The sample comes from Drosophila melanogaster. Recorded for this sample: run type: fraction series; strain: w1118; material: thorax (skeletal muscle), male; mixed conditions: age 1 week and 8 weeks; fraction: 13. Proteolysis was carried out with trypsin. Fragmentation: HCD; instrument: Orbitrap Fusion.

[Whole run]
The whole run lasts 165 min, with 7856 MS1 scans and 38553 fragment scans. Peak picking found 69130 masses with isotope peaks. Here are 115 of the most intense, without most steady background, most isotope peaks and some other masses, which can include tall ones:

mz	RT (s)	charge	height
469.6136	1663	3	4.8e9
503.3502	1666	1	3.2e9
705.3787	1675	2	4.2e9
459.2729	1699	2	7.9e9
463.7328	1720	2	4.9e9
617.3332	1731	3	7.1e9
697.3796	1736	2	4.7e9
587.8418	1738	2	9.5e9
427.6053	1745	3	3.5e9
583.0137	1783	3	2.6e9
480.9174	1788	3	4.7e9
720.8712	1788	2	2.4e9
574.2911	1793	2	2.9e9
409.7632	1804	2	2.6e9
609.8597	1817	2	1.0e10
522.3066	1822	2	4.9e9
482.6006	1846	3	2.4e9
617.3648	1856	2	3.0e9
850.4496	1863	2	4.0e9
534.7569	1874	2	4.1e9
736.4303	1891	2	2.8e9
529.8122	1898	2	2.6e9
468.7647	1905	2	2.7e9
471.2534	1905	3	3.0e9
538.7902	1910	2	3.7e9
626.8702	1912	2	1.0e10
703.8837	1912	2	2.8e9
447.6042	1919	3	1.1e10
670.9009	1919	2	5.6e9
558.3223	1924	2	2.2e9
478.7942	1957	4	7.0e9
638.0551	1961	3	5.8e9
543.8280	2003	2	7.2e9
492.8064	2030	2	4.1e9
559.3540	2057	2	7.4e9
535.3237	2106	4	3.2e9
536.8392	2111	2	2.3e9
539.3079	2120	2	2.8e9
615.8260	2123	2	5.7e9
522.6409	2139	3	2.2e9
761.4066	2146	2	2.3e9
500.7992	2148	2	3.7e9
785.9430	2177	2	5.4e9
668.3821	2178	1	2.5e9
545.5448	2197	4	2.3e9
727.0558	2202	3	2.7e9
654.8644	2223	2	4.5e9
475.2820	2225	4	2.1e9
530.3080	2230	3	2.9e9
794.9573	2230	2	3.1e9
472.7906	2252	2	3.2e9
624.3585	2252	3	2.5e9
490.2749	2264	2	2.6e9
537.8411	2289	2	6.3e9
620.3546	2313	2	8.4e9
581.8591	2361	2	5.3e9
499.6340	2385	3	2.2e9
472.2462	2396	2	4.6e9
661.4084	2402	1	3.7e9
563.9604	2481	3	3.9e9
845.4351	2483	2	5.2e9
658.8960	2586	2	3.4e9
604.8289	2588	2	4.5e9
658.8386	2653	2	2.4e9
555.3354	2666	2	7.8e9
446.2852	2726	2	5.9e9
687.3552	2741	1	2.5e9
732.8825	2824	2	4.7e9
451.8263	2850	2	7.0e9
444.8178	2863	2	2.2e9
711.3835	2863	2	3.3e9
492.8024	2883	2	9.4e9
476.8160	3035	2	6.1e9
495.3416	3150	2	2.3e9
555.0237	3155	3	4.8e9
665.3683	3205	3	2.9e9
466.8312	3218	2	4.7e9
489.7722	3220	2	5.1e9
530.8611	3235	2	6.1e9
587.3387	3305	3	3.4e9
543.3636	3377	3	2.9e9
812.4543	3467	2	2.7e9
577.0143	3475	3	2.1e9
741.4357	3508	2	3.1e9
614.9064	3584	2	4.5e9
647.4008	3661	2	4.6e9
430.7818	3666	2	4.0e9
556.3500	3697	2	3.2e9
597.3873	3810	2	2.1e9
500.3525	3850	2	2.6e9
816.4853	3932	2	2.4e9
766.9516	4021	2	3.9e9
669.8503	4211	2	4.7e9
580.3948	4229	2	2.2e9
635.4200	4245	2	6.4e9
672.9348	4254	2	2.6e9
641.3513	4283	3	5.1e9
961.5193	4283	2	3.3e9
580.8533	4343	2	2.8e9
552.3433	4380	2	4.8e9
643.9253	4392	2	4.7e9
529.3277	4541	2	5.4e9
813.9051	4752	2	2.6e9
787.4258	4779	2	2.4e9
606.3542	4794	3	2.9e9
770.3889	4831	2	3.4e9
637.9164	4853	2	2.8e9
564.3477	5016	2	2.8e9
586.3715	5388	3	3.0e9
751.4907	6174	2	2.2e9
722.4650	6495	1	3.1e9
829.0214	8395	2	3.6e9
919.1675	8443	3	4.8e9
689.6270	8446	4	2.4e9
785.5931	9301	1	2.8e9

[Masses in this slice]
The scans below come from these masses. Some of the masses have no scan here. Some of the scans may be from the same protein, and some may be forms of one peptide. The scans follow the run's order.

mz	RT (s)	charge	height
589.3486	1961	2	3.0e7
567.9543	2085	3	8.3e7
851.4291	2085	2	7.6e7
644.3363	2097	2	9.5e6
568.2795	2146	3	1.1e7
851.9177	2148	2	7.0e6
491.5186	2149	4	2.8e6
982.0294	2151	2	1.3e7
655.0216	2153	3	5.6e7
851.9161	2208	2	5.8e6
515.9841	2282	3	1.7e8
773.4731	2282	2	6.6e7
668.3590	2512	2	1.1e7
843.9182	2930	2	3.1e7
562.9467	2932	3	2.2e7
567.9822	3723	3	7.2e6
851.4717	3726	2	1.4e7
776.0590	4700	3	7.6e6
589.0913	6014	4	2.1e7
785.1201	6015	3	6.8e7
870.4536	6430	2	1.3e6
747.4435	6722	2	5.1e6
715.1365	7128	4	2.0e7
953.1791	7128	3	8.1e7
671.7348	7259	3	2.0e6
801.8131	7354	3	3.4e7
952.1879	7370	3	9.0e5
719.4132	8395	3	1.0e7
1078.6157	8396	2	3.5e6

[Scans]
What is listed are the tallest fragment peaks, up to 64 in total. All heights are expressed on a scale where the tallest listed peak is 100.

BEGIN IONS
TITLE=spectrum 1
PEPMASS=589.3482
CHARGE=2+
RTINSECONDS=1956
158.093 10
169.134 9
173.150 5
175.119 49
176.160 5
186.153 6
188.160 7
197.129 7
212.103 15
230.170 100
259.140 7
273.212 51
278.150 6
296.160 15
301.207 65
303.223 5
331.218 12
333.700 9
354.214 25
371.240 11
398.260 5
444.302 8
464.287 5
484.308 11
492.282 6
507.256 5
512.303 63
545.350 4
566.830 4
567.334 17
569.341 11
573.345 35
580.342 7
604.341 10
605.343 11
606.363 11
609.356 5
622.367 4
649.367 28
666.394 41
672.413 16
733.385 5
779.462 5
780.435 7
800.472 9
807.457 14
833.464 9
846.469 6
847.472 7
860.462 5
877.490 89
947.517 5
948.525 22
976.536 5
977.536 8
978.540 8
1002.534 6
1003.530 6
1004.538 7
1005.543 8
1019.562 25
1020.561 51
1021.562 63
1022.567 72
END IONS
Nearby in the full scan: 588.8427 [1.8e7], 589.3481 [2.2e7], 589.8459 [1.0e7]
Peak annotations: 158.093: y1-NH3 | 169.134: PV-CO internal | 175.119: y1 | 197.129: PV internal | 212.103: PN internal | 230.170: intact tag | 273.212: a1 | 278.150: PPT-H2O internal | 296.160: PPT internal | 301.207: b1 | 333.700: y6^2 | 354.214: y3-NH3 | 371.240: y3 | 398.260: b2 | 484.308: a3 | 492.282: PPTPV internal | 507.256: PNPPT internal | 512.303: b3 | 569.341: y5 | 580.342: parent-H2O^2 | 609.356: b4 | 649.367: y6-NH3 | 666.394: y6 | 779.462: a6 | 780.435: y7 | 807.457: b6 | 860.462: y8-NH3 | 877.490: y8
Candidates:
1. [+229.1629]-APNPPTPVR, probability 0.99
From: FI17113p1 (TwdlBeta-RA, H0RN85)

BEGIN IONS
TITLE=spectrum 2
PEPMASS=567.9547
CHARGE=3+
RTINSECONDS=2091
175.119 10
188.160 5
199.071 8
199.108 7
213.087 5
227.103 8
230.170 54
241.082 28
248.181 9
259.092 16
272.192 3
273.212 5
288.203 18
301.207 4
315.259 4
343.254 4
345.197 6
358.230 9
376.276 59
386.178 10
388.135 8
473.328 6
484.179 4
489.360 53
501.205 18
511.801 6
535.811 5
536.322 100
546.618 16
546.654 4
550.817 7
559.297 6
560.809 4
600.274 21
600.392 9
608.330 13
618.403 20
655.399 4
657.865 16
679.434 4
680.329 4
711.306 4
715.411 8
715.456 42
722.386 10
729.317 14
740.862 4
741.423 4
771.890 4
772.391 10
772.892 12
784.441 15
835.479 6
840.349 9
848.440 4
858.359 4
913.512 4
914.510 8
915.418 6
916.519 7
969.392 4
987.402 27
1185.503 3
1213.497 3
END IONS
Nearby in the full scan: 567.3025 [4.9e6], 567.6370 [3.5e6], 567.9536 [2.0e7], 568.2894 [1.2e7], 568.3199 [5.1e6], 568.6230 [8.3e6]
Peak annotations: 199.108: PE-CO internal | 213.087: DP internal | 227.103: PE internal | 230.170: intact tag | 241.082: b2-H2O | 259.092: b2 | 358.230: y4^2 | 376.276: y1 | 386.178: DRN internal | 388.135: b3 | 489.360: y2 | 501.205: DRND internal | 550.817: y7^2 | 600.392: y3-H2O | 608.330: y8^2 | 618.403: y3 | 657.865: y9^2 | 715.456: y4 | 722.386: y10^2 | 969.392: b8-H2O | 987.402: b8 | 1185.503: a10 | 1213.497: b10
Candidates:
1. [+42.0106]-SEEVDRNDPELK[+229.1629], probability 0.99
From: Myosin heavy chain, non-muscle (zip, Q99323)

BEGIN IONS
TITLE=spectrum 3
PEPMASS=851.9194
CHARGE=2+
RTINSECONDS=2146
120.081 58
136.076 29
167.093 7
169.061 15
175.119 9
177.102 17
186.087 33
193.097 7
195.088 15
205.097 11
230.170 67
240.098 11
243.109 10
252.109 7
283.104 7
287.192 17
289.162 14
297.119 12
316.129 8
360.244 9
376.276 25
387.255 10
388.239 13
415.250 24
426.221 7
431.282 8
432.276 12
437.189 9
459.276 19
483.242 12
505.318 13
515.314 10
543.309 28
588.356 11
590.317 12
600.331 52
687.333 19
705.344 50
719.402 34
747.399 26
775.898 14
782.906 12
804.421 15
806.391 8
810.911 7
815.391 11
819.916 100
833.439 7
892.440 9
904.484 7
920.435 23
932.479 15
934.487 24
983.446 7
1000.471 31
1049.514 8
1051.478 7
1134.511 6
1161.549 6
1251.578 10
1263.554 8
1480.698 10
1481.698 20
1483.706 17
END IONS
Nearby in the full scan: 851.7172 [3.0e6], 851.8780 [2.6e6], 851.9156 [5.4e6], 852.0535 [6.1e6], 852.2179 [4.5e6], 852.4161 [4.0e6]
Peak annotations: 230.170: intact tag | 287.192: b1 | 360.244: a2 | 376.276: y1 | 388.239: b2 | 431.282: a3 | 459.276: b3 | 505.318: y2 | 588.356: y3-CH4SO | 590.317: b4 | 687.333: b5-H2O | 705.344: b5 | 806.391: b6 | 819.916: parent-CH4SO^2 | 833.439: y5-CH4SO | 892.440: a7 | 920.435: b7 | 934.487: y6-CH4SO | 1049.514: y7-CH4SO | 1051.478: b8 | 1134.511: b9-CH4SO | 1263.554: b10-CH4SO
Candidates:
1. [+229.1629]-GTAMDTNMM[+15.9949]EK[+229.1629], probability 0.85
From: Eukaryotic translation initiation factor 3 subunit G-1 (eIF3g1, Q9W4X7)

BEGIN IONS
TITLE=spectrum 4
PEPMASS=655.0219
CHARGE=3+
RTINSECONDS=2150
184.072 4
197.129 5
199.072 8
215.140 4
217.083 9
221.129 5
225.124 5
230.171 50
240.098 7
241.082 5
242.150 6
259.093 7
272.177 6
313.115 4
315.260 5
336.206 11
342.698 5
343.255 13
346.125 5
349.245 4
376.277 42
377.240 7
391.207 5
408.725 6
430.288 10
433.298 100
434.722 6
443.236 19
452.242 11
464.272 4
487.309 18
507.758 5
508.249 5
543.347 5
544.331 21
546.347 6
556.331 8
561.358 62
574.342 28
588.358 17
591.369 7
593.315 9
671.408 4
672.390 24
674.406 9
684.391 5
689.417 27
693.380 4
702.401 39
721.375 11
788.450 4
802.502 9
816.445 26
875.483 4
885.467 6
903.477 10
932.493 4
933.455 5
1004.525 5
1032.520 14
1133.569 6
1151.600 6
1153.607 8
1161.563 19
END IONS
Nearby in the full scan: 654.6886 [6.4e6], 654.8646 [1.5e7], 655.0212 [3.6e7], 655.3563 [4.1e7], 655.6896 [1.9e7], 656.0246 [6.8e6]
Peak annotations: 199.072: SE-H2O internal | 217.083: SE internal | 230.171: intact tag | 241.082: EE-H2O internal | 242.150: LQ internal | 259.093: EE internal | 315.260: a1 | 343.255: b1 | 346.125: SEE internal | 376.277: y1 | 430.288: b2 | 433.298: y2 | 487.309: b3 | 543.347: y3-H2O | 544.331: y3-NH3 | 546.347: a4 | 556.331: b4-H2O | 561.358: y3 | 574.342: b4 | 671.408: y4-H2O | 672.390: y4-NH3 | 674.406: a5 | 684.391: b5-H2O | 689.417: y4 | 702.401: b5 | 788.450: a6 | 802.502: y5 | 816.445: b6 | 875.483: a7 | 885.467: b7-H2O | 903.477: b7 | 1004.525: a8 | 1032.520: b8 | 1133.569: a9 | 1161.563: b9
Candidates:
1. [+229.1629]-LSGSQNSEELQQGK[+229.1629], probability 0.99
From: NAD-dependent protein deacetylase Sirt2 (Sirt2, Q9I7I7)

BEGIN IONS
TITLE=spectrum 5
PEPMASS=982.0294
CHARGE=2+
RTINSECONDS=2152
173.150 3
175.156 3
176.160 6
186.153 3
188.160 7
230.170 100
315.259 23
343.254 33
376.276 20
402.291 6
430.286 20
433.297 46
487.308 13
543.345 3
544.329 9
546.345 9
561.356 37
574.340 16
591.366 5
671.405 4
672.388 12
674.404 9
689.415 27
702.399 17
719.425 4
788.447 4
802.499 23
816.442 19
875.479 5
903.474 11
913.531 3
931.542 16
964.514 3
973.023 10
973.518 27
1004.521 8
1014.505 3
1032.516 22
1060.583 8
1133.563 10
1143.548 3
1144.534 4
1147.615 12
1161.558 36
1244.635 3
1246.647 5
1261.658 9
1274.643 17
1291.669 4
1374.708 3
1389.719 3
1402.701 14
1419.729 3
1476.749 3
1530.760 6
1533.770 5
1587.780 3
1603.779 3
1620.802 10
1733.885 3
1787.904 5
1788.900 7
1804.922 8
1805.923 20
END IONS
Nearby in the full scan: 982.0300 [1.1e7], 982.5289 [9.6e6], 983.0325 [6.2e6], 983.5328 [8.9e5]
Same neutral mass as scan 4, in a different charge state and at about the same time. Shared peaks include that scan's b7, b8, b9, y1, y2, y3, y4 and y5.
Peak annotations: 230.170: intact tag | 315.259: a1 | 343.254: b1 | 376.276: y1 | 402.291: a2 | 430.286: b2 | 433.297: y2 | 487.308: b3 | 543.345: y3-H2O | 544.329: y3-NH3 | 546.345: a4 | 561.356: y3 | 574.340: b4 | 671.405: y4-H2O | 672.388: y4-NH3 | 674.404: a5 | 689.415: y4 | 702.399: b5 | 788.447: a6 | 802.499: y5 | 816.442: b6 | 875.479: a7 | 903.474: b7 | 913.531: y6-H2O | 931.542: y6 | 973.023: parent-H2O^2 | 973.518: parent-NH3^2 | 1004.521: a8 | 1014.505: b8-H2O | 1032.516: b8 | 1060.583: y7 | 1133.563: a9 | 1143.548: b9-H2O | 1144.534: b9-NH3 | 1147.615: y8 | 1161.558: b9 | 1244.635: y9-NH3 | 1246.647: a10 | 1261.658: y9 | 1274.643: b10 | 1374.708: a11 | 1389.719: y10 | 1402.701: b11 | 1476.749: y11 | 1530.760: b12 | 1533.770: y12 | 1587.780: b13 | 1603.779: y13-NH3 | 1620.802: y13
Candidates:
1. [+229.1629]-LSGSQNSEELQQGK[+229.1629], probability 0.99
From: NAD-dependent protein deacetylase Sirt2 (Sirt2, Q9I7I7)

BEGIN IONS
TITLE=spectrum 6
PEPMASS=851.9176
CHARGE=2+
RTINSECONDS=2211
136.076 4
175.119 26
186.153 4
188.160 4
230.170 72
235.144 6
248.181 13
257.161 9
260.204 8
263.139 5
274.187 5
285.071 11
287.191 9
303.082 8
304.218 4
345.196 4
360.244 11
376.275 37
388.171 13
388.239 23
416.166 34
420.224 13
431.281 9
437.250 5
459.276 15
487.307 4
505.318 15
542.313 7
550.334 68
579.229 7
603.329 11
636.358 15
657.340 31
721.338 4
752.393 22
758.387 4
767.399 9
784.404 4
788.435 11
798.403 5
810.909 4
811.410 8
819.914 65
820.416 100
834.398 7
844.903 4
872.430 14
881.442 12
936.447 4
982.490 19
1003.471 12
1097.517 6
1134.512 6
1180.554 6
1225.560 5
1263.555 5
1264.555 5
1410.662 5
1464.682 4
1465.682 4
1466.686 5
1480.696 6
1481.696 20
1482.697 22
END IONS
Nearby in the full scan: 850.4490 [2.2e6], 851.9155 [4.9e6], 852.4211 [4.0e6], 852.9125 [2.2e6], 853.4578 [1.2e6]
Same precursor as scan 3. A modification may sit on another residue here, which would move the fragments between the two sites. The peaks in common include that scan's b1, b2, b3, y1 and y2.
Peak annotations: 230.170: intact tag | 287.191: b1 | 360.244: a2 | 376.275: y1 | 388.239: b2 | 431.281: a3 | 459.276: b3 | 487.307: y2-H2O | 505.318: y2 | 542.313: b4-CH4SO | 636.358: y3 | 657.340: b5-CH4SO | 721.338: b5 | 758.387: b6-CH4SO | 767.399: y4 | 819.914: parent-CH4SO^2 | 820.416: parent-CH4SO^2 isotope | 872.430: b7-CH4SO | 881.442: y5 | 982.490: y6 | 1003.471: b8-CH4SO | 1097.517: y7 | 1134.512: b9-CH4SO | 1180.554: y8-CH4SO | 1263.555: b10-CH4SO | 1264.555: b10-CH4SO isotope
Candidates:
1. [+229.1629]-GTAM[+15.9949]DTNMMEK[+229.1629], probability 0.99
From: Eukaryotic translation initiation factor 3 subunit G-1 (eIF3g1, Q9W4X7)

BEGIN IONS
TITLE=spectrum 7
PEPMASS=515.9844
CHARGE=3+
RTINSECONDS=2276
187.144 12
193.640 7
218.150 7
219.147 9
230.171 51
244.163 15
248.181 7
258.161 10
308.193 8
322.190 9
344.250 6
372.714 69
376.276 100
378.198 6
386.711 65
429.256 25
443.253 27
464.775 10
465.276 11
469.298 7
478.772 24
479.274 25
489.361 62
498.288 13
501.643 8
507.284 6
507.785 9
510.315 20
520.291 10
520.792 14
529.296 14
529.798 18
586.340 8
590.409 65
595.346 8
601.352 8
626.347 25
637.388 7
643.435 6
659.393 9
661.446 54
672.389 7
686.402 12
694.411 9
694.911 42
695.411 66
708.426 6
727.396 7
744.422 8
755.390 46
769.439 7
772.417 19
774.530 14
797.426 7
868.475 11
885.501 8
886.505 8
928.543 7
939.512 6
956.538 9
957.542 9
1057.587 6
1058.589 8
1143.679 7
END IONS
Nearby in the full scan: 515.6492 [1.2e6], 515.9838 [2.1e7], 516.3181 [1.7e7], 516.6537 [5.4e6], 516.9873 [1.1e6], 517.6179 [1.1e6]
Peak annotations: 193.640: b1^2 | 230.171: intact tag | 258.161: b2^2 | 322.190: b3^2 | 376.276: y1 | 378.198: b4-NH3^2 | 386.711: b4^2 | 443.253: b5^2 | 478.772: b6^2 | 479.274: b6^2 isotope | 489.361: y2 | 498.288: b2-NH3 | 520.291: b7-H2O^2 | 529.296: b7^2 | 529.798: b7^2 isotope | 590.409: y3 | 626.347: b3-NH3 | 643.435: y4-H2O | 661.446: y4 | 744.422: a4 | 755.390: b4-NH3 | 772.417: b4 | 774.530: y5 | 868.475: b5-NH3 | 885.501: b5 | 886.505: b5 isotope | 928.543: a6 | 939.512: b6-NH3 | 956.538: b6 | 957.542: b6 isotope | 1057.587: b7 | 1058.589: b7 isotope
Candidates:
1. [+229.1629]-REQELATLK[+229.1629], probability 0.99
From: Myosin heavy chain, non-muscle (zip, Q99323)

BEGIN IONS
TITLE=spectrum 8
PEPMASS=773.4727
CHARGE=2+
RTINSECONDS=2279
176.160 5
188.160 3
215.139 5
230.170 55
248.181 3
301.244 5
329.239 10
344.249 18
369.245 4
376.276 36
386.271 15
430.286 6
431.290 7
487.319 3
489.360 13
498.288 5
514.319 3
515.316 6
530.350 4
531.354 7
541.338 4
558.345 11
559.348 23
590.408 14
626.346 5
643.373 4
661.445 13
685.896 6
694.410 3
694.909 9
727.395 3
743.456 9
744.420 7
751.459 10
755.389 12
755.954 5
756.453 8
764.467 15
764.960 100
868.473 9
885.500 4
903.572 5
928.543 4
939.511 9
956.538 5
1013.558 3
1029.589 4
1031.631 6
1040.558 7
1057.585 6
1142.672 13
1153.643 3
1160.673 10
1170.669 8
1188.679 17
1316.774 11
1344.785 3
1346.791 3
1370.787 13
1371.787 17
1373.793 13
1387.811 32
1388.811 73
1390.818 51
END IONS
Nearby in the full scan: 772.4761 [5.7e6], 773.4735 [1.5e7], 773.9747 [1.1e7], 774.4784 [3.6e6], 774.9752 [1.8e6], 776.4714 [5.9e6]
Same neutral mass as scan 7, in a different charge state and at about the same time. Shared peaks include that scan's b5, b6, b7, y1, y2, y3 and y4.
Peak annotations: 215.139: TL internal | 230.170: intact tag | 376.276: y1 | 386.271: b1 | 487.319: a2 | 489.360: y2 | 498.288: b2-NH3 | 515.316: b2 | 590.408: y3 | 626.346: b3-NH3 | 643.373: b3 | 661.445: y4 | 755.389: b4-NH3 | 764.467: parent-H2O^2 | 764.960: parent-NH3^2 | 868.473: b5-NH3 | 885.500: b5 | 903.572: y6 | 928.543: a6 | 939.511: b6-NH3 | 956.538: b6 | 1029.589: a7 | 1031.631: y7 | 1040.558: b7-NH3 | 1057.585: b7 | 1142.672: y8-H2O | 1153.643: b8-NH3 | 1160.673: y8 | 1170.669: b8
Candidates:
1. [+229.1629]-REQELATLK[+229.1629], probability 0.99
From: Myosin heavy chain, non-muscle (zip, Q99323)

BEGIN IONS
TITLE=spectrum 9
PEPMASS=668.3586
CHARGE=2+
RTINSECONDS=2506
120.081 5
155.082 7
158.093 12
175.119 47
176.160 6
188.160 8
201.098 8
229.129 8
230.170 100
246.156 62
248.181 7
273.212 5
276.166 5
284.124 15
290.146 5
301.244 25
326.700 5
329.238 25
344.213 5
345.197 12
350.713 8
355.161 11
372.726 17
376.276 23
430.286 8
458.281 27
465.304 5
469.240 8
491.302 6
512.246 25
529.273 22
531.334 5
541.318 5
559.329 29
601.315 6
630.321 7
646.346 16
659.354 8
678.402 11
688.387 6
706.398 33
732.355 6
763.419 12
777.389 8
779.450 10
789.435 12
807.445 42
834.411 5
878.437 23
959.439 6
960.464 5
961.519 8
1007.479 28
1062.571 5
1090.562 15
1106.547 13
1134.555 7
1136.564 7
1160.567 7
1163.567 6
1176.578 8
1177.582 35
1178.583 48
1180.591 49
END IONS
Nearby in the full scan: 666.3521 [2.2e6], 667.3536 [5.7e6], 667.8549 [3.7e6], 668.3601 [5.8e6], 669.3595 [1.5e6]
Peak annotations: 120.081: imm(F) | 155.082: PG internal | 158.093: y1-NH3 | 175.119: y1 | 229.129: y2-NH3 | 230.170: intact tag | 246.156: y2 | 284.124: PGE internal | 301.244: a1 | 329.238: b1 | 355.161: PGEA internal | 430.286: a2 | 458.281: b2 | 512.246: y5-NH3 | 529.273: y5 | 531.334: a3 | 541.318: b3-H2O | 559.329: b3 | 630.321: y6 | 659.354: parent-H2O^2 | 678.402: a4 | 688.387: b4-H2O | 706.398: b4 | 777.389: y7 | 779.450: a5 | 789.435: b5-H2O | 807.445: b5 | 878.437: y8 | 961.519: b7 | 1007.479: y9 | 1062.571: a8 | 1090.562: b8
Candidates:
1. [+229.1629]-VETFTPGEAR, probability 0.99
From: Asparagine synthetase [glutamine-hydrolyzing] (AsnS, Q7KTW9)

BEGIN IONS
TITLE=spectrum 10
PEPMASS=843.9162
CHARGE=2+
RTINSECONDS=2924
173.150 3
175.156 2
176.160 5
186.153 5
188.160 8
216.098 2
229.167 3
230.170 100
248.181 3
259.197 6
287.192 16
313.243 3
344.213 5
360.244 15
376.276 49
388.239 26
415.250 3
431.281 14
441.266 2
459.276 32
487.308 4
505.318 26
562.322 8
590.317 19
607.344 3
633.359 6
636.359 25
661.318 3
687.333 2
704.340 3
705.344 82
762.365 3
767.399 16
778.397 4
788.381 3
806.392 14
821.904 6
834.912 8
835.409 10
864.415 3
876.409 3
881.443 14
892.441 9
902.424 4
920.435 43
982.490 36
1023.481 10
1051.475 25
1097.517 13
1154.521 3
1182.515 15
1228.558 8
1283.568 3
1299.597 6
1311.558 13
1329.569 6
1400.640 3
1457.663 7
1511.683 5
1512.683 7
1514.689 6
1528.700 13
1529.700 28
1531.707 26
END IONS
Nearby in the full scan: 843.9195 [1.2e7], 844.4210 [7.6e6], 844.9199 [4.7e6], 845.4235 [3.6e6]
Against scan 6, this peptide measures about 16.00 Da lighter. Shared peaks include that scan's b3, y1, y2, y3, y4, y5, y6 and y7. Moved by the same mass: scan 6's b5 to 705.344.
Peak annotations: 216.098: TN internal | 230.170: intact tag | 259.197: a1 | 287.192: b1 | 360.244: a2 | 376.276: y1 | 388.239: b2 | 431.281: a3 | 441.266: b3-H2O | 459.276: b3 | 487.308: y2-H2O | 505.318: y2 | 562.322: a4 | 590.317: b4 | 636.359: y3 | 687.333: b5-H2O | 705.344: b5 | 767.399: y4 | 778.397: a6 | 788.381: b6-H2O | 806.392: b6 | 834.912: parent-H2O^2 | 835.409: parent-NH3^2 | 864.415: y5-NH3 | 881.443: y5 | 892.441: a7 | 902.424: b7-H2O | 920.435: b7 | 982.490: y6 | 1023.481: a8 | 1051.475: b8 | 1097.517: y7 | 1154.521: a9 | 1182.515: b9 | 1228.558: y8 | 1283.568: a10 | 1299.597: y9 | 1311.558: b10 | 1400.640: y10
Candidates:
1. [+229.1629]-GTAMDTNMMEK[+229.1629], probability 0.99
From: Eukaryotic translation initiation factor 3 subunit G-1 (eIF3g1, Q9W4X7)

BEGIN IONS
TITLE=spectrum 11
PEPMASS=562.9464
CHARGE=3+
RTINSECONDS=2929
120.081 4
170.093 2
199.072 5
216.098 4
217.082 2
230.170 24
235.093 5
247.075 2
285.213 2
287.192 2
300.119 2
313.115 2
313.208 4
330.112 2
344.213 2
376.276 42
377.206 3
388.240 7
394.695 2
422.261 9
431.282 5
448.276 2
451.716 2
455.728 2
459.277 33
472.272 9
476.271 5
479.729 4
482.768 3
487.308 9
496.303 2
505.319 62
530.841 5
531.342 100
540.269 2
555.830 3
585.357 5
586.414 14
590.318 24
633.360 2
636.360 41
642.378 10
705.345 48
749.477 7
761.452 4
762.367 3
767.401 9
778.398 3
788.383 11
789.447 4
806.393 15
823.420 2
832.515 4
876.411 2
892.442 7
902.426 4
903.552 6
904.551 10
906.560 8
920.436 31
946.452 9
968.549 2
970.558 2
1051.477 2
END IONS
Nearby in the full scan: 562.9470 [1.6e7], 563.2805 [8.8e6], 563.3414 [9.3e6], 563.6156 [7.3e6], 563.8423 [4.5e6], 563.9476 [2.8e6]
The same neutral mass as scan 10, in a different charge state and at about the same time. The peaks in common include that scan's b5, b6, b7, b8, y1, y2, y3 and y4.
Peak annotations: 199.072: DT-H2O internal | 216.098: TN internal | 217.082: DT internal | 230.170: intact tag | 247.075: MD internal | 287.192: b1 | 376.276: y1 | 388.240: b2 | 431.282: a3 | 459.277: b3 | 487.308: y2-H2O | 505.319: y2 | 590.318: b4 | 636.360: y3 | 705.345: b5 | 767.401: y4 | 778.398: a6 | 788.383: b6-H2O | 806.393: b6 | 892.442: a7 | 902.426: b7-H2O | 920.436: b7 | 1051.477: b8
Candidates:
1. [+229.1629]-GTAMDTNMMEK[+229.1629], probability 0.99
From: Eukaryotic translation initiation factor 3 subunit G-1 (eIF3g1, Q9W4X7)

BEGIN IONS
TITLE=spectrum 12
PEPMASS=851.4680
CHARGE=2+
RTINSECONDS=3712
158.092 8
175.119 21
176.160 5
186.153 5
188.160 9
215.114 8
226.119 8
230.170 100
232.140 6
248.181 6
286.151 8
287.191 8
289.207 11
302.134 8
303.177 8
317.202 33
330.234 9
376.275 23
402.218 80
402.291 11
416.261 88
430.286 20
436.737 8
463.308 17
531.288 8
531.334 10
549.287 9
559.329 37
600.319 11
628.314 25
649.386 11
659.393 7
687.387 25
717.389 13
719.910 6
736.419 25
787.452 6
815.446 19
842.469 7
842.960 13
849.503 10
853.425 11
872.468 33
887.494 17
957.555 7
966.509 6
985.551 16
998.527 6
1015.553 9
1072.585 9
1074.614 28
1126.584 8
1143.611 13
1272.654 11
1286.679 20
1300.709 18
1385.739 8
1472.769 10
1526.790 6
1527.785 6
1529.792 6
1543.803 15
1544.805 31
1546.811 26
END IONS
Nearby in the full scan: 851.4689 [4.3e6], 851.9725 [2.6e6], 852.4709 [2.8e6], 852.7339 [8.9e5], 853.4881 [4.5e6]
Peak annotations: 158.092: y1-NH3 | 175.119: y1 | 215.114: y2-NH3 | 230.170: intact tag | 232.140: y2 | 286.151: y3-NH3 | 289.207: a1 | 302.134: SVD internal | 303.177: y3 | 317.202: b1 | 402.291: a2 | 416.261: y4 | 430.286: b2 | 531.288: y5 | 531.334: a3 | 559.329: b3 | 628.314: y12-NH3^2 | 659.393: a4 | 687.387: b4 | 717.389: y7 | 787.452: a5 | 815.446: b5 | 842.469: parent-H2O^2 | 842.960: parent-NH3^2 | 872.468: b6 | 887.494: y9 | 957.555: a7 | 985.551: b7 | 998.527: y10-NH3 | 1015.553: y10 | 1072.585: b8 | 1126.584: y11-NH3 | 1143.611: y11 | 1272.654: y12 | 1286.679: b10 | 1385.739: y13
Candidates:
1. [+229.1629]-SLEQQGISVDLAGR, probability 0.99
From: Protein transport protein Sec31A (Sec31, A0A0B4LEZ1)

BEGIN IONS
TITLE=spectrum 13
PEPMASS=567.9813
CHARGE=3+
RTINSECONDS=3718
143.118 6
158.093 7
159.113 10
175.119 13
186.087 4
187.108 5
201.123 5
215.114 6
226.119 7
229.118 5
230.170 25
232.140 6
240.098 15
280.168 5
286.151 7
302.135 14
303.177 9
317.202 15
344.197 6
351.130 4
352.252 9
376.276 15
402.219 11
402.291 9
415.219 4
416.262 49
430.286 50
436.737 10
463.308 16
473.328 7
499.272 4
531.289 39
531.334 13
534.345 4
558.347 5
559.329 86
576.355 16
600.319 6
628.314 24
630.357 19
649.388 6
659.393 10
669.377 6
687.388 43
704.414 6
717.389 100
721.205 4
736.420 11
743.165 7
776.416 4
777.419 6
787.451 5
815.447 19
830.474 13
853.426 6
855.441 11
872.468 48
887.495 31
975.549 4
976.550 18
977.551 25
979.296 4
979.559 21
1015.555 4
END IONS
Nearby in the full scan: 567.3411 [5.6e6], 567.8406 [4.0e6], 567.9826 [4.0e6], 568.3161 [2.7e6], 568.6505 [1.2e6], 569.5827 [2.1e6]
The same neutral mass as scan 12, in a different charge state and at about the same time. Recurring here: that scan's y1, y2, y3, y4, y5, y7, y9 and y10.
Peak annotations: 158.093: y1-NH3 | 159.113: SV-CO internal | 175.119: y1 | 186.087: QG internal | 187.108: SV internal | 201.123: IS internal | 215.114: y2-NH3 | 229.118: DL internal | 230.170: intact tag | 232.140: y2 | 286.151: y3-NH3 | 302.135: SVD internal | 303.177: y3 | 317.202: b1 | 402.291: a2 | 415.219: ISVD internal | 416.262: y4 | 430.286: b2 | 499.272: y10-H2O^2 | 531.289: y5 | 531.334: a3 | 559.329: b3 | 628.314: y12-NH3^2 | 630.357: y6 | 659.393: a4 | 669.377: b4-H2O | 687.388: b4 | 717.389: y7 | 787.451: a5 | 815.447: b5 | 830.474: y8 | 855.441: b6-NH3 | 872.468: b6 | 887.495: y9 | 1015.555: y10
Candidates:
1. [+229.1629]-SLEQQGISVDLAGR, probability 0.99
From: Protein transport protein Sec31A (Sec31, A0A0B4LEZ1)

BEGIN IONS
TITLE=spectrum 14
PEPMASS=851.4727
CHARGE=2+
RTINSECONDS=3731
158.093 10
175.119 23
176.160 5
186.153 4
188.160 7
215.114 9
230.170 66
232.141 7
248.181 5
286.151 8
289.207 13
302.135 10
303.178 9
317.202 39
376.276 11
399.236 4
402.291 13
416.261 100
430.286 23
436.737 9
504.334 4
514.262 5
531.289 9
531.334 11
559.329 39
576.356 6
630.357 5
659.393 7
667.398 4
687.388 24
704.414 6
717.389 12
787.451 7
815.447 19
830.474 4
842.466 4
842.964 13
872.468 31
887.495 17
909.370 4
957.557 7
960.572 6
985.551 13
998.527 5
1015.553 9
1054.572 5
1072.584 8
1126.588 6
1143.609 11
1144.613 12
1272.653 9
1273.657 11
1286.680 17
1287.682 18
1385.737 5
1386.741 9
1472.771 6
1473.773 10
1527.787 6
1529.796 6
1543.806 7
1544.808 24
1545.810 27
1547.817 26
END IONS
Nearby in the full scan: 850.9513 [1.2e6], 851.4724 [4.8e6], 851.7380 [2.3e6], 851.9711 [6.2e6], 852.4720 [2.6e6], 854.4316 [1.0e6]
Same neutral mass as scan 13, in a different charge state and at about the same time. Recurring here: scan 13's y3, y4, y5, y6, y7, y8, y9 and y10.
Peak annotations: 158.093: y1-NH3 | 175.119: y1 | 215.114: y2-NH3 | 230.170: intact tag | 232.141: y2 | 286.151: y3-NH3 | 289.207: a1 | 302.135: SVD internal | 303.178: y3 | 317.202: b1 | 399.236: y4-NH3 | 402.291: a2 | 416.261: y4 | 430.286: b2 | 514.262: y5-NH3 | 531.289: y5 | 531.334: a3 | 559.329: b3 | 630.357: y6 | 659.393: a4 | 687.388: b4 | 717.389: y7 | 787.451: a5 | 815.447: b5 | 830.474: y8 | 842.466: parent-H2O^2 | 842.964: parent-NH3^2 | 872.468: b6 | 887.495: y9 | 957.557: a7 | 985.551: b7 | 998.527: y10-NH3 | 1015.553: y10 | 1054.572: b8-H2O | 1072.584: b8 | 1126.588: y11-NH3 | 1143.609: y11 | 1144.613: y11 isotope | 1272.653: y12 | 1273.657: y12 isotope | 1286.680: b10 | 1287.682: b10 isotope | 1385.737: y13
Candidates:
1. [+229.1629]-SLEQQGISVDLAGR, probability 0.99
From: Protein transport protein Sec31A (Sec31, A0A0B4LEZ1)

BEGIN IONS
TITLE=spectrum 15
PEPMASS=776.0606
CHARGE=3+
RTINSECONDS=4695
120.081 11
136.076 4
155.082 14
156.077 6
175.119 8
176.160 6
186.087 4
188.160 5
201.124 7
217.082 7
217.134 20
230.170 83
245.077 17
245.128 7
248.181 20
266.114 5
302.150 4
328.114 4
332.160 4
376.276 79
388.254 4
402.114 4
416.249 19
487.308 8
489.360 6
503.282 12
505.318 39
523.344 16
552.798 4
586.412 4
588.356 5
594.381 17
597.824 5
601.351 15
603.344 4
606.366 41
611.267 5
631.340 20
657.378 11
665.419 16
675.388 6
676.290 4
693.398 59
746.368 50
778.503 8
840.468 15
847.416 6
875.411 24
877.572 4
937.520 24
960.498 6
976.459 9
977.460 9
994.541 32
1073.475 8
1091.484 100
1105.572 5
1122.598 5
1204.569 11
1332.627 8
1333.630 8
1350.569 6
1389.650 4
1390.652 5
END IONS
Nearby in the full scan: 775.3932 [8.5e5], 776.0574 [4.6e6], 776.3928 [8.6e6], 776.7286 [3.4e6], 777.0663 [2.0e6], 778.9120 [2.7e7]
Peak annotations: 120.081: imm(F) | 155.082: GP internal | 186.087: QG internal | 217.082: TD internal | 217.134: PF-CO internal | 230.170: intact tag | 245.077: DE internal | 245.128: PF internal | 302.150: GPF internal | 332.160: PFS internal | 376.276: y1 | 388.254: a1 | 416.249: b1 | 487.308: y2-H2O | 503.282: b2 | 505.318: y2 | 552.798: y8-H2O^2 | 588.356: y3-H2O | 603.344: a3 | 606.366: y3 | 631.340: b3 | 675.388: y4-H2O | 693.398: y4 | 746.368: b4 | 840.468: y5 | 847.416: a5 | 875.411: b5 | 937.520: y6 | 976.459: b6 | 977.460: b6 isotope | 994.541: y7 | 1073.475: b7-H2O | 1091.484: b7 | 1105.572: y8-NH3 | 1122.598: y8 | 1204.569: b8 | 1332.627: b9 | 1333.630: b9 isotope | 1389.650: b10 | 1390.652: b10 isotope
Candidates:
1. [+229.1629]-WSQDETDIQGPFSTEK[+229.1629], probability 0.99
From: CD2 antigen cytoplasmic tail-binding protein 2 homolog (holn1, Q9VKV5)

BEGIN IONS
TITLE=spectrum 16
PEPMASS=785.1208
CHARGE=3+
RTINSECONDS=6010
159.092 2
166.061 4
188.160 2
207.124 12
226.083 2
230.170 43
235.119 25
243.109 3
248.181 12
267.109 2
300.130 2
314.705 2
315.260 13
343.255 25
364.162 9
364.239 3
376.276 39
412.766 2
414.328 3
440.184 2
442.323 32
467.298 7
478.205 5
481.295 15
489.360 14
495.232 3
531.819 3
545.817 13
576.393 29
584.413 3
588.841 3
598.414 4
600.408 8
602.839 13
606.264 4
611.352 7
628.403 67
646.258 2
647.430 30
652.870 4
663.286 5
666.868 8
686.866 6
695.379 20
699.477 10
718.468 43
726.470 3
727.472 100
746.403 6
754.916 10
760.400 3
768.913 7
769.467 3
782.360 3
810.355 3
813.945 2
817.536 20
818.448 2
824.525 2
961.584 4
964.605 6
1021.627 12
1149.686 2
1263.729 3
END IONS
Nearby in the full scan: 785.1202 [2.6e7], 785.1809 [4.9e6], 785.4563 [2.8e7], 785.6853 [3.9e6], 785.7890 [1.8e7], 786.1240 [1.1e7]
Peak annotations: 159.092: imm(W) | 207.124: PH-CO internal | 230.170: intact tag | 235.119: PH internal | 243.109: NQ internal | 267.109: HE internal | 300.130: NQG internal | 315.260: a1 | 343.255: b1 | 364.162: PHE internal | 376.276: y1 | 414.328: a2 | 442.323: b2 | 478.205: PHEN internal | 481.295: b6^2 | 489.360: y2 | 545.817: b7^2 | 576.393: y3 | 600.408: a3 | 602.839: b8^2 | 606.264: PHENQ internal | 628.403: b3 | 647.430: y4 | 663.286: PHENQG internal | 666.868: b9^2 | 686.866: b10-NH3^2 | 695.379: b10^2 | 699.477: a4 | 718.468: y5 | 727.472: b4 | 760.400: b11-NH3^2 | 768.913: b11^2 | 813.945: y13^2 | 817.536: y6 | 818.448: b12^2 | 824.525: b5 | 961.584: b6 | 964.605: y7 | 1021.627: y8 | 1149.686: y9 | 1263.729: y10
Candidates:
1. [+229.1629]-LVWVPHENQGFVAASIK[+229.1629], probability 0.99
From: Myosin heavy chain, non-muscle (zip, Q99323)

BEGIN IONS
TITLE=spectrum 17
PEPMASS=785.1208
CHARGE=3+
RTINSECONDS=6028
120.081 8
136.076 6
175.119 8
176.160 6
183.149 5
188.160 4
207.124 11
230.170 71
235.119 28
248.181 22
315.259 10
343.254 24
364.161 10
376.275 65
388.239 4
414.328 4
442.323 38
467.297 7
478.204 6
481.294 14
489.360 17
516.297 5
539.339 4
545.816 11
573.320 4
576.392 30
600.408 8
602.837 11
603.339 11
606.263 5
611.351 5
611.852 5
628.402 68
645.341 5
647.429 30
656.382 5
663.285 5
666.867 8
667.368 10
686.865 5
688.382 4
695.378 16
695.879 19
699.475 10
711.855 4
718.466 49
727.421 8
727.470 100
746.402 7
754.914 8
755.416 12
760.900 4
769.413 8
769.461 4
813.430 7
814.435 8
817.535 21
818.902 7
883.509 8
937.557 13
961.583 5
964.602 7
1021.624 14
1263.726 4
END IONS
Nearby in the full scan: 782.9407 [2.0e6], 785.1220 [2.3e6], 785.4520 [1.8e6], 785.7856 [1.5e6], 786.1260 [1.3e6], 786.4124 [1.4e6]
Same precursor as scan 16 and at about the same time. Recurring here: that scan's y2, y3, y4, y5, y6, y7, y8 and y10.
Peak annotations: 120.081: imm(F) | 207.124: PH-CO internal | 230.170: intact tag | 235.119: PH internal | 315.259: a1 | 343.254: b1 | 364.161: PHE internal | 376.275: y1 | 414.328: a2 | 442.323: b2 | 478.204: PHEN internal | 481.294: b6^2 | 489.360: y2 | 545.816: b7^2 | 576.392: y3 | 600.408: a3 | 602.837: b8^2 | 603.339: b8^2 isotope | 606.263: PHENQ internal | 628.402: b3 | 647.429: y4 | 663.285: PHENQG internal | 666.867: b9^2 | 667.368: b9^2 isotope | 686.865: b10-NH3^2 | 695.378: b10^2 | 695.879: b10^2 isotope | 699.475: a4 | 718.466: y5 | 727.470: b4 | 817.535: y6 | 961.583: b6 | 964.602: y7 | 1021.624: y8 | 1263.726: y10
Candidates:
1. [+229.1629]-LVWVPHENQGFVAASIK[+229.1629], probability 0.99
From: Myosin heavy chain, non-muscle (zip, Q99323)

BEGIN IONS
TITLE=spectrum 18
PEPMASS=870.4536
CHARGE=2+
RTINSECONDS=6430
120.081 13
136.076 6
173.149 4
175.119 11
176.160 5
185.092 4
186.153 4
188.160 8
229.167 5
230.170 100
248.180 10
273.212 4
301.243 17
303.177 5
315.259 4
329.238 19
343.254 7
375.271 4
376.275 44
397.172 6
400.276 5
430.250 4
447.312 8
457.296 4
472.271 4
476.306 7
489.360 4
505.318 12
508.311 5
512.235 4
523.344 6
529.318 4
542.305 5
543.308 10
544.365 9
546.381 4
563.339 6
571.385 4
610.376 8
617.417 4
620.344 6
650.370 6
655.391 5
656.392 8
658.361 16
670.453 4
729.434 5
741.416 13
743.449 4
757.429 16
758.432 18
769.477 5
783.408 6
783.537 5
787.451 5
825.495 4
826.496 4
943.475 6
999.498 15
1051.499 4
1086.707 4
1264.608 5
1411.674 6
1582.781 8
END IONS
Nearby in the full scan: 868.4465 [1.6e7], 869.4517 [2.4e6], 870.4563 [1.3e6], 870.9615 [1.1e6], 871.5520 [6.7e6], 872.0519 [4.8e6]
Peak annotations: 120.081: imm(F) | 230.170: intact tag | 301.243: a1 | 329.238: b1 | 376.275: y1 | 476.306: b2 | 523.344: y2 | 563.339: b3 | 610.376: y3 | 650.370: b4 | 741.416: y4 | 943.475: y6 | 999.498: b7 | 1264.608: y9 | 1411.674: y10
Candidates:
1. [+229.1629]-VFSSFSDMSFK[+229.1629], probability 0.90
From: Cubilin 2 (Cubn2, Q9VTP0)

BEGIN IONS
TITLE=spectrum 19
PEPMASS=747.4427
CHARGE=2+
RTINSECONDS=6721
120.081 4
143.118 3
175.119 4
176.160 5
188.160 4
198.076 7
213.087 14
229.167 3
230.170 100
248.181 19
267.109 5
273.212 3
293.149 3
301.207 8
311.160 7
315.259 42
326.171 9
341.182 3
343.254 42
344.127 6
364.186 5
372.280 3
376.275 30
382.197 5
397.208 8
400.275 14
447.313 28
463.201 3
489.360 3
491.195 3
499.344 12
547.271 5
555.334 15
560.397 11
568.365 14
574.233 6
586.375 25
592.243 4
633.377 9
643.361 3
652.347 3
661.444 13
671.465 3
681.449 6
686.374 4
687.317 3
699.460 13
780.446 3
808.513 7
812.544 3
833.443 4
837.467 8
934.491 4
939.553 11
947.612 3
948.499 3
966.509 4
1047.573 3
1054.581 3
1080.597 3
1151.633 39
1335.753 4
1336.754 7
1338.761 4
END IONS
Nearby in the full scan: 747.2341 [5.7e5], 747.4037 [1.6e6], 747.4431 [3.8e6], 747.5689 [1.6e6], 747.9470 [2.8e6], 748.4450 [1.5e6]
Peak annotations: 120.081: imm(F) | 230.170: intact tag | 315.259: a1 | 343.254: b1 | 344.127: PDM internal | 376.275: y1 | 447.313: y2 | 491.195: PDMF internal | 555.334: b3 | 560.397: y3 | 592.243: PDMFT internal | 661.444: y4 | 686.374: b4 | 808.513: y5 | 833.443: b5 | 934.491: b6 | 939.553: y6 | 1047.573: b7 | 1054.581: y7 | 1151.633: y8
Candidates:
1. [+229.1629]-IPDMFTIAK[+229.1629], probability 0.99
From: Cubilin 2 (Cubn2, Q9VTP0)

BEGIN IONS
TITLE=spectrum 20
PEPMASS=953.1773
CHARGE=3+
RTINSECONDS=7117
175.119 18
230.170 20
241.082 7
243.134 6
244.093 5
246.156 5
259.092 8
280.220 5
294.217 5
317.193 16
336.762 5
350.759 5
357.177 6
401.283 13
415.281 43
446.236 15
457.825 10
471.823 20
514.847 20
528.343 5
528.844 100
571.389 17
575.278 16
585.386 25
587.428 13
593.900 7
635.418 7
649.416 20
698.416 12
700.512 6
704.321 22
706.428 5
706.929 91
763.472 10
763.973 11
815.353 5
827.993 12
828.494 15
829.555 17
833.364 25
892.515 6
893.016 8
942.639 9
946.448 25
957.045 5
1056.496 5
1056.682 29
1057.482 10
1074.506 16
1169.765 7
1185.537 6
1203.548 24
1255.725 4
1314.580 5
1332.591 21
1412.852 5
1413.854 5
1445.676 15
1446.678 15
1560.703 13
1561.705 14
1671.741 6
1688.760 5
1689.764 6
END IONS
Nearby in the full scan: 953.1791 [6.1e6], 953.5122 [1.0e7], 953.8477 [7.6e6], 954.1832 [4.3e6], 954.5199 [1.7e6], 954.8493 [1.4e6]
Peak annotations: 175.119: y1 | 230.170: intact tag | 241.082: EE-H2O internal | 243.134: LE internal | 244.093: QD internal | 246.156: y2 | 259.092: EE internal | 294.217: b1^2 | 317.193: y3 | 350.759: b2^2 | 357.177: ELN internal | 415.281: b3^2 | 446.236: y4 | 471.823: b4^2 | 528.844: b5^2 | 575.278: y5 | 585.386: b6^2 | 587.428: b1 | 649.416: b7^2 | 698.416: b8-NH3^2 | 700.512: b2 | 704.321: y6 | 706.929: b8^2 | 763.472: b9^2 | 763.973: b9^2 isotope | 815.353: y7-H2O | 827.993: b10^2 | 828.494: b10^2 isotope | 829.555: b3 | 833.364: y7 | 892.515: b11^2 | 893.016: b11^2 isotope | 942.639: b4 | 946.448: y8 | 1056.496: y9-H2O | 1056.682: b5 | 1057.482: y9-NH3 | 1074.506: y9 | 1169.765: b6 | 1185.537: y10-H2O | 1203.548: y10 | 1314.580: y11-H2O | 1332.591: y11 | 1412.852: b8 | 1413.854: b8 isotope | 1445.676: y12 | 1446.678: y12 isotope | 1560.703: y13 | 1561.705: y13 isotope | 1671.741: y14-NH3 | 1688.760: y14 | 1689.764: y14 isotope
Candidates:
1. [+229.1629]-K[+229.1629]LELNIQDLEEQLEEEEAAR, probability 0.99
From: Myosin heavy chain, non-muscle (zip, Q99323)

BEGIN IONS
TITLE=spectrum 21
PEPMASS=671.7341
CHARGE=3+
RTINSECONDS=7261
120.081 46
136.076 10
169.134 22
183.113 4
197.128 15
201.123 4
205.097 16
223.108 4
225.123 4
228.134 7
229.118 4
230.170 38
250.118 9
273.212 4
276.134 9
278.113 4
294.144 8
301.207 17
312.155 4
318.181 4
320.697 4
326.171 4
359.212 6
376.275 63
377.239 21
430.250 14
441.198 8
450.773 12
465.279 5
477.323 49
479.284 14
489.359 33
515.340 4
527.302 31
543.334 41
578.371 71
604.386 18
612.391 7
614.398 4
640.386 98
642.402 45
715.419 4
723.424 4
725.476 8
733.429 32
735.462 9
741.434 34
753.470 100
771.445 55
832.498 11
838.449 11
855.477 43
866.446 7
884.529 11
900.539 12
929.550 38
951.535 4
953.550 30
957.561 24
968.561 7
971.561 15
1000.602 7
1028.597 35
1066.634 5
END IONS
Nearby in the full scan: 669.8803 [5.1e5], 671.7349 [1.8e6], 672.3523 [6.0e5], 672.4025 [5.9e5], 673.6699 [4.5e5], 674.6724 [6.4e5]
Peak annotations: 230.170: intact tag | 326.171: PVE internal | 359.212: b1 | 376.275: y1 | 430.250: b2 | 441.198: PVED internal | 465.279: y6^2 | 489.359: y2 | 515.340: a3 | 543.334: b3 | 604.386: y3 | 642.402: b4 | 715.419: y4-H2O | 733.429: y4 | 771.445: b5 | 832.498: y5 | 884.529: b6 | 929.550: y6 | 953.550: b7-H2O | 971.561: b7 | 1066.634: b8-H2O
Candidates:
1. [+229.1629]-EAIVEISLPVEDIK[+229.1629], probability 0.99
From: [F-actin]-monooxygenase Mical (Mical, Q86BA1)

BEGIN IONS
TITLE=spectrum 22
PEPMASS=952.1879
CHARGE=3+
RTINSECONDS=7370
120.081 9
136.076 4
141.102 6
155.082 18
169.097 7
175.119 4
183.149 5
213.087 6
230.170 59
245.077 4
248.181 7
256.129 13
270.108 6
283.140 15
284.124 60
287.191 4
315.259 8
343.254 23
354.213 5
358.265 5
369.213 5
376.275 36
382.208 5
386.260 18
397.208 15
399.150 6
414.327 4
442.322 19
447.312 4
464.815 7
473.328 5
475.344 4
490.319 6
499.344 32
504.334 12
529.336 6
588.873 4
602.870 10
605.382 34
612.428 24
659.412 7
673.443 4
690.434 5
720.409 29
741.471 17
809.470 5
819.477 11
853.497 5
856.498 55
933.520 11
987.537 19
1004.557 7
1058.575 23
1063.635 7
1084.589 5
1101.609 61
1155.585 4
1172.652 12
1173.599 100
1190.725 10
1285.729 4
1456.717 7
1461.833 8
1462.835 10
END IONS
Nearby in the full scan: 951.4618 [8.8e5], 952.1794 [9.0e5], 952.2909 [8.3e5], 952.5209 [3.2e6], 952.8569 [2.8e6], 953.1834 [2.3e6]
Peak annotations: 141.102: AP-CO internal | 155.082: PG internal | 169.097: AP internal | 213.087: DP internal | 230.170: intact tag | 245.077: ED internal | 270.108: DPG internal | 283.140: PAN internal | 284.124: ADP internal | 287.191: b1 | 358.265: a2 | 376.275: y1 | 382.208: PANV internal | 386.260: b2 | 397.208: PGEL internal | 399.150: DPGE internal | 499.344: b3 | 504.334: y2 | 605.382: y3 | 612.428: b4 | 720.409: y4 | 741.471: b5 | 819.477: y5 | 856.498: b6 | 933.520: y6 | 987.537: b7 | 1004.557: y7 | 1058.575: b8 | 1084.589: y8-NH3 | 1101.609: y8 | 1155.585: b9-H2O | 1172.652: y9 | 1173.599: b9 | 1285.729: y10 | 1456.717: b12
Candidates:
1. [+229.1629]-GVIIEDMADPGELLAPANVDTQK[+229.1629], probability 0.90
From: [F-actin]-monooxygenase Mical (Mical, Q86BA1)

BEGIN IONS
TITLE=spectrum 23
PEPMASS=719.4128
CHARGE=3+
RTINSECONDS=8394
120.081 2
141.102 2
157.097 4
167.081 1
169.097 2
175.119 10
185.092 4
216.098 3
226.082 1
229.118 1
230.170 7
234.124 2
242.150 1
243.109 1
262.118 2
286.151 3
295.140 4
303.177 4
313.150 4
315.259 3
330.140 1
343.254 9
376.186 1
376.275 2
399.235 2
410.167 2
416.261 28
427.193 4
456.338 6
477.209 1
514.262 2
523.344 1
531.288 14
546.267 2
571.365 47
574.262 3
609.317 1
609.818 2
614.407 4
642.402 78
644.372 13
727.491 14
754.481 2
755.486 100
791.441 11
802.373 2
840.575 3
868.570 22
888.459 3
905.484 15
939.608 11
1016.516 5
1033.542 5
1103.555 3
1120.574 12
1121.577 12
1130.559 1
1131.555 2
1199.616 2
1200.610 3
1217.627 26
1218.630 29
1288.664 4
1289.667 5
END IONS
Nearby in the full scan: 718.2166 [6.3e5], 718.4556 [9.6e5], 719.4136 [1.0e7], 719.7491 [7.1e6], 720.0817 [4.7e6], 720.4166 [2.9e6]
Peak annotations: 120.081: imm(F) | 141.102: AP-CO internal | 157.097: PS-CO internal | 167.081: PS-H2O internal | 169.097: AP internal | 175.119: y1 | 185.092: PS internal | 216.098: SQ internal | 229.118: LD internal | 230.170: intact tag | 234.124: NF-CO internal | 242.150: LQ internal | 243.109: QN internal | 262.118: NF internal | 286.151: y2-NH3 | 295.140: PSQ-H2O internal | 303.177: y2 | 313.150: PSQ internal | 315.259: a1 | 330.140: SQN internal | 343.254: b1 | 376.186: FID internal | 399.235: y3-NH3 | 416.261: y3 | 427.193: PSQN internal | 456.338: b2 | 477.209: SQNF internal | 514.262: y4-NH3 | 531.288: y4 | 571.365: b3 | 574.262: PSQNF internal | 609.317: y10^2 | 609.818: y10^2 isotope | 614.407: a4 | 642.402: b4 | 644.372: y5 | 727.491: a5 | 755.486: b5 | 791.441: y6 | 840.575: a6 | 868.570: b6 | 888.459: y7-NH3 | 905.484: y7 | 939.608: b7 | 1016.516: y8-NH3 | 1033.542: y8 | 1103.555: y9-NH3 | 1120.574: y9 | 1121.577: y9 isotope | 1199.616: y10-H2O | 1200.610: y10-NH3 | 1217.627: y10 | 1218.630: y10 isotope | 1288.664: y11 | 1289.667: y11 isotope
Candidates:
1. [+229.1629]-LLDALIAPSQNFIDLQR, probability 0.99
From: Nuclear pore protein (Nup93-2, Q9VFE7)

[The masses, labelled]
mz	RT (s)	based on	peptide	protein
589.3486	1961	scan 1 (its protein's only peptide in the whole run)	[+229.1629]-APNPPTPVR	TwdlBeta-RA (rests on one peptide)
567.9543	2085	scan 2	[+42.0106]-SEEVDRNDPELK[+229.1629]	zip
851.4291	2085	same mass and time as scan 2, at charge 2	[+42.0106]-SEEVDRNDPELK[+229.1629]	zip
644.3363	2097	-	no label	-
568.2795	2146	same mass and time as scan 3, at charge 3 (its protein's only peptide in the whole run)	[+229.1629]-GTAMDTNMM[+15.9949]EK[+229.1629]	eIF3g1 (rests on one peptide)
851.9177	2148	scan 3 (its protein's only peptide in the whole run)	[+229.1629]-GTAMDTNMM[+15.9949]EK[+229.1629]	eIF3g1 (rests on one peptide)
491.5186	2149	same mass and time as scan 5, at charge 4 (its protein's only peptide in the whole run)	[+229.1629]-LSGSQNSEELQQGK[+229.1629]	Sirt2 (rests on one peptide)
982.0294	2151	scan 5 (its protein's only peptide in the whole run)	[+229.1629]-LSGSQNSEELQQGK[+229.1629]	Sirt2 (rests on one peptide)
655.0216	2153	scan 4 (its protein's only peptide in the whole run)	[+229.1629]-LSGSQNSEELQQGK[+229.1629]	Sirt2 (rests on one peptide)
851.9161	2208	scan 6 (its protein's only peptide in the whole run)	[+229.1629]-GTAM[+15.9949]DTNMMEK[+229.1629]	eIF3g1 (rests on one peptide)
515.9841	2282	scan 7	[+229.1629]-REQELATLK[+229.1629]	zip
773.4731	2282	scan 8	[+229.1629]-REQELATLK[+229.1629]	zip
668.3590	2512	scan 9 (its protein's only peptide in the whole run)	[+229.1629]-VETFTPGEAR	AsnS (rests on one peptide)
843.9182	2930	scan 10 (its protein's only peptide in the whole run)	[+229.1629]-GTAMDTNMMEK[+229.1629]	eIF3g1 (rests on one peptide)
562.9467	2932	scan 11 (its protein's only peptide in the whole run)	[+229.1629]-GTAMDTNMMEK[+229.1629]	eIF3g1 (rests on one peptide)
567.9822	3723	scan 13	[+229.1629]-SLEQQGISVDLAGR	Sec31
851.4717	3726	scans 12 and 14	[+229.1629]-SLEQQGISVDLAGR	Sec31
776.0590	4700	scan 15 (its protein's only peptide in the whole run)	[+229.1629]-WSQDETDIQGPFSTEK[+229.1629]	holn1 (rests on one peptide)
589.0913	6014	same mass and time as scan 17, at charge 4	[+229.1629]-LVWVPHENQGFVAASIK[+229.1629]	zip
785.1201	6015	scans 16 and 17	[+229.1629]-LVWVPHENQGFVAASIK[+229.1629]	zip
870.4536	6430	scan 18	[+229.1629]-VFSSFSDMSFK[+229.1629]	Cubn2
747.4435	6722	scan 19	[+229.1629]-IPDMFTIAK[+229.1629]	Cubn2
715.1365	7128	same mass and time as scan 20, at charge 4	[+229.1629]-K[+229.1629]LELNIQDLEEQLEEEEAAR	zip
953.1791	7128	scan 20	[+229.1629]-K[+229.1629]LELNIQDLEEQLEEEEAAR	zip
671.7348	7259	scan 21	[+229.1629]-EAIVEISLPVEDIK[+229.1629]	Mical
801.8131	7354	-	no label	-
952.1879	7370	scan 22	[+229.1629]-GVIIEDMADPGELLAPANVDTQK[+229.1629]	Mical
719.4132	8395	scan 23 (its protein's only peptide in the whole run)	[+229.1629]-LLDALIAPSQNFIDLQR	Nup93-2 (rests on one peptide)
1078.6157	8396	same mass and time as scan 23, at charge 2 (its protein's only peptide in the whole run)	[+229.1629]-LLDALIAPSQNFIDLQR	Nup93-2 (rests on one peptide)

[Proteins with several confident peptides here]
- Scans 2, 7, 8, 16, 17 and 20: 4 peptides of Myosin heavy chain, non-muscle (zip, Q99323). These scans cover residues 47-58, 82-98, 1031-1050 and 1256-1264 of its 2057 residues.
- Scans 18 and 19: 2 peptides of Cubilin 2 (Cubn2, Q9VTP0). These scans cover residues 3240-3250 and 3579-3587 of its 3613 residues.
- Scans 21 and 22: 2 peptides of [F-actin]-monooxygenase Mical (Mical, Q86BA1). These scans cover residues 348-370 and 2132-2145 of its 4723 residues.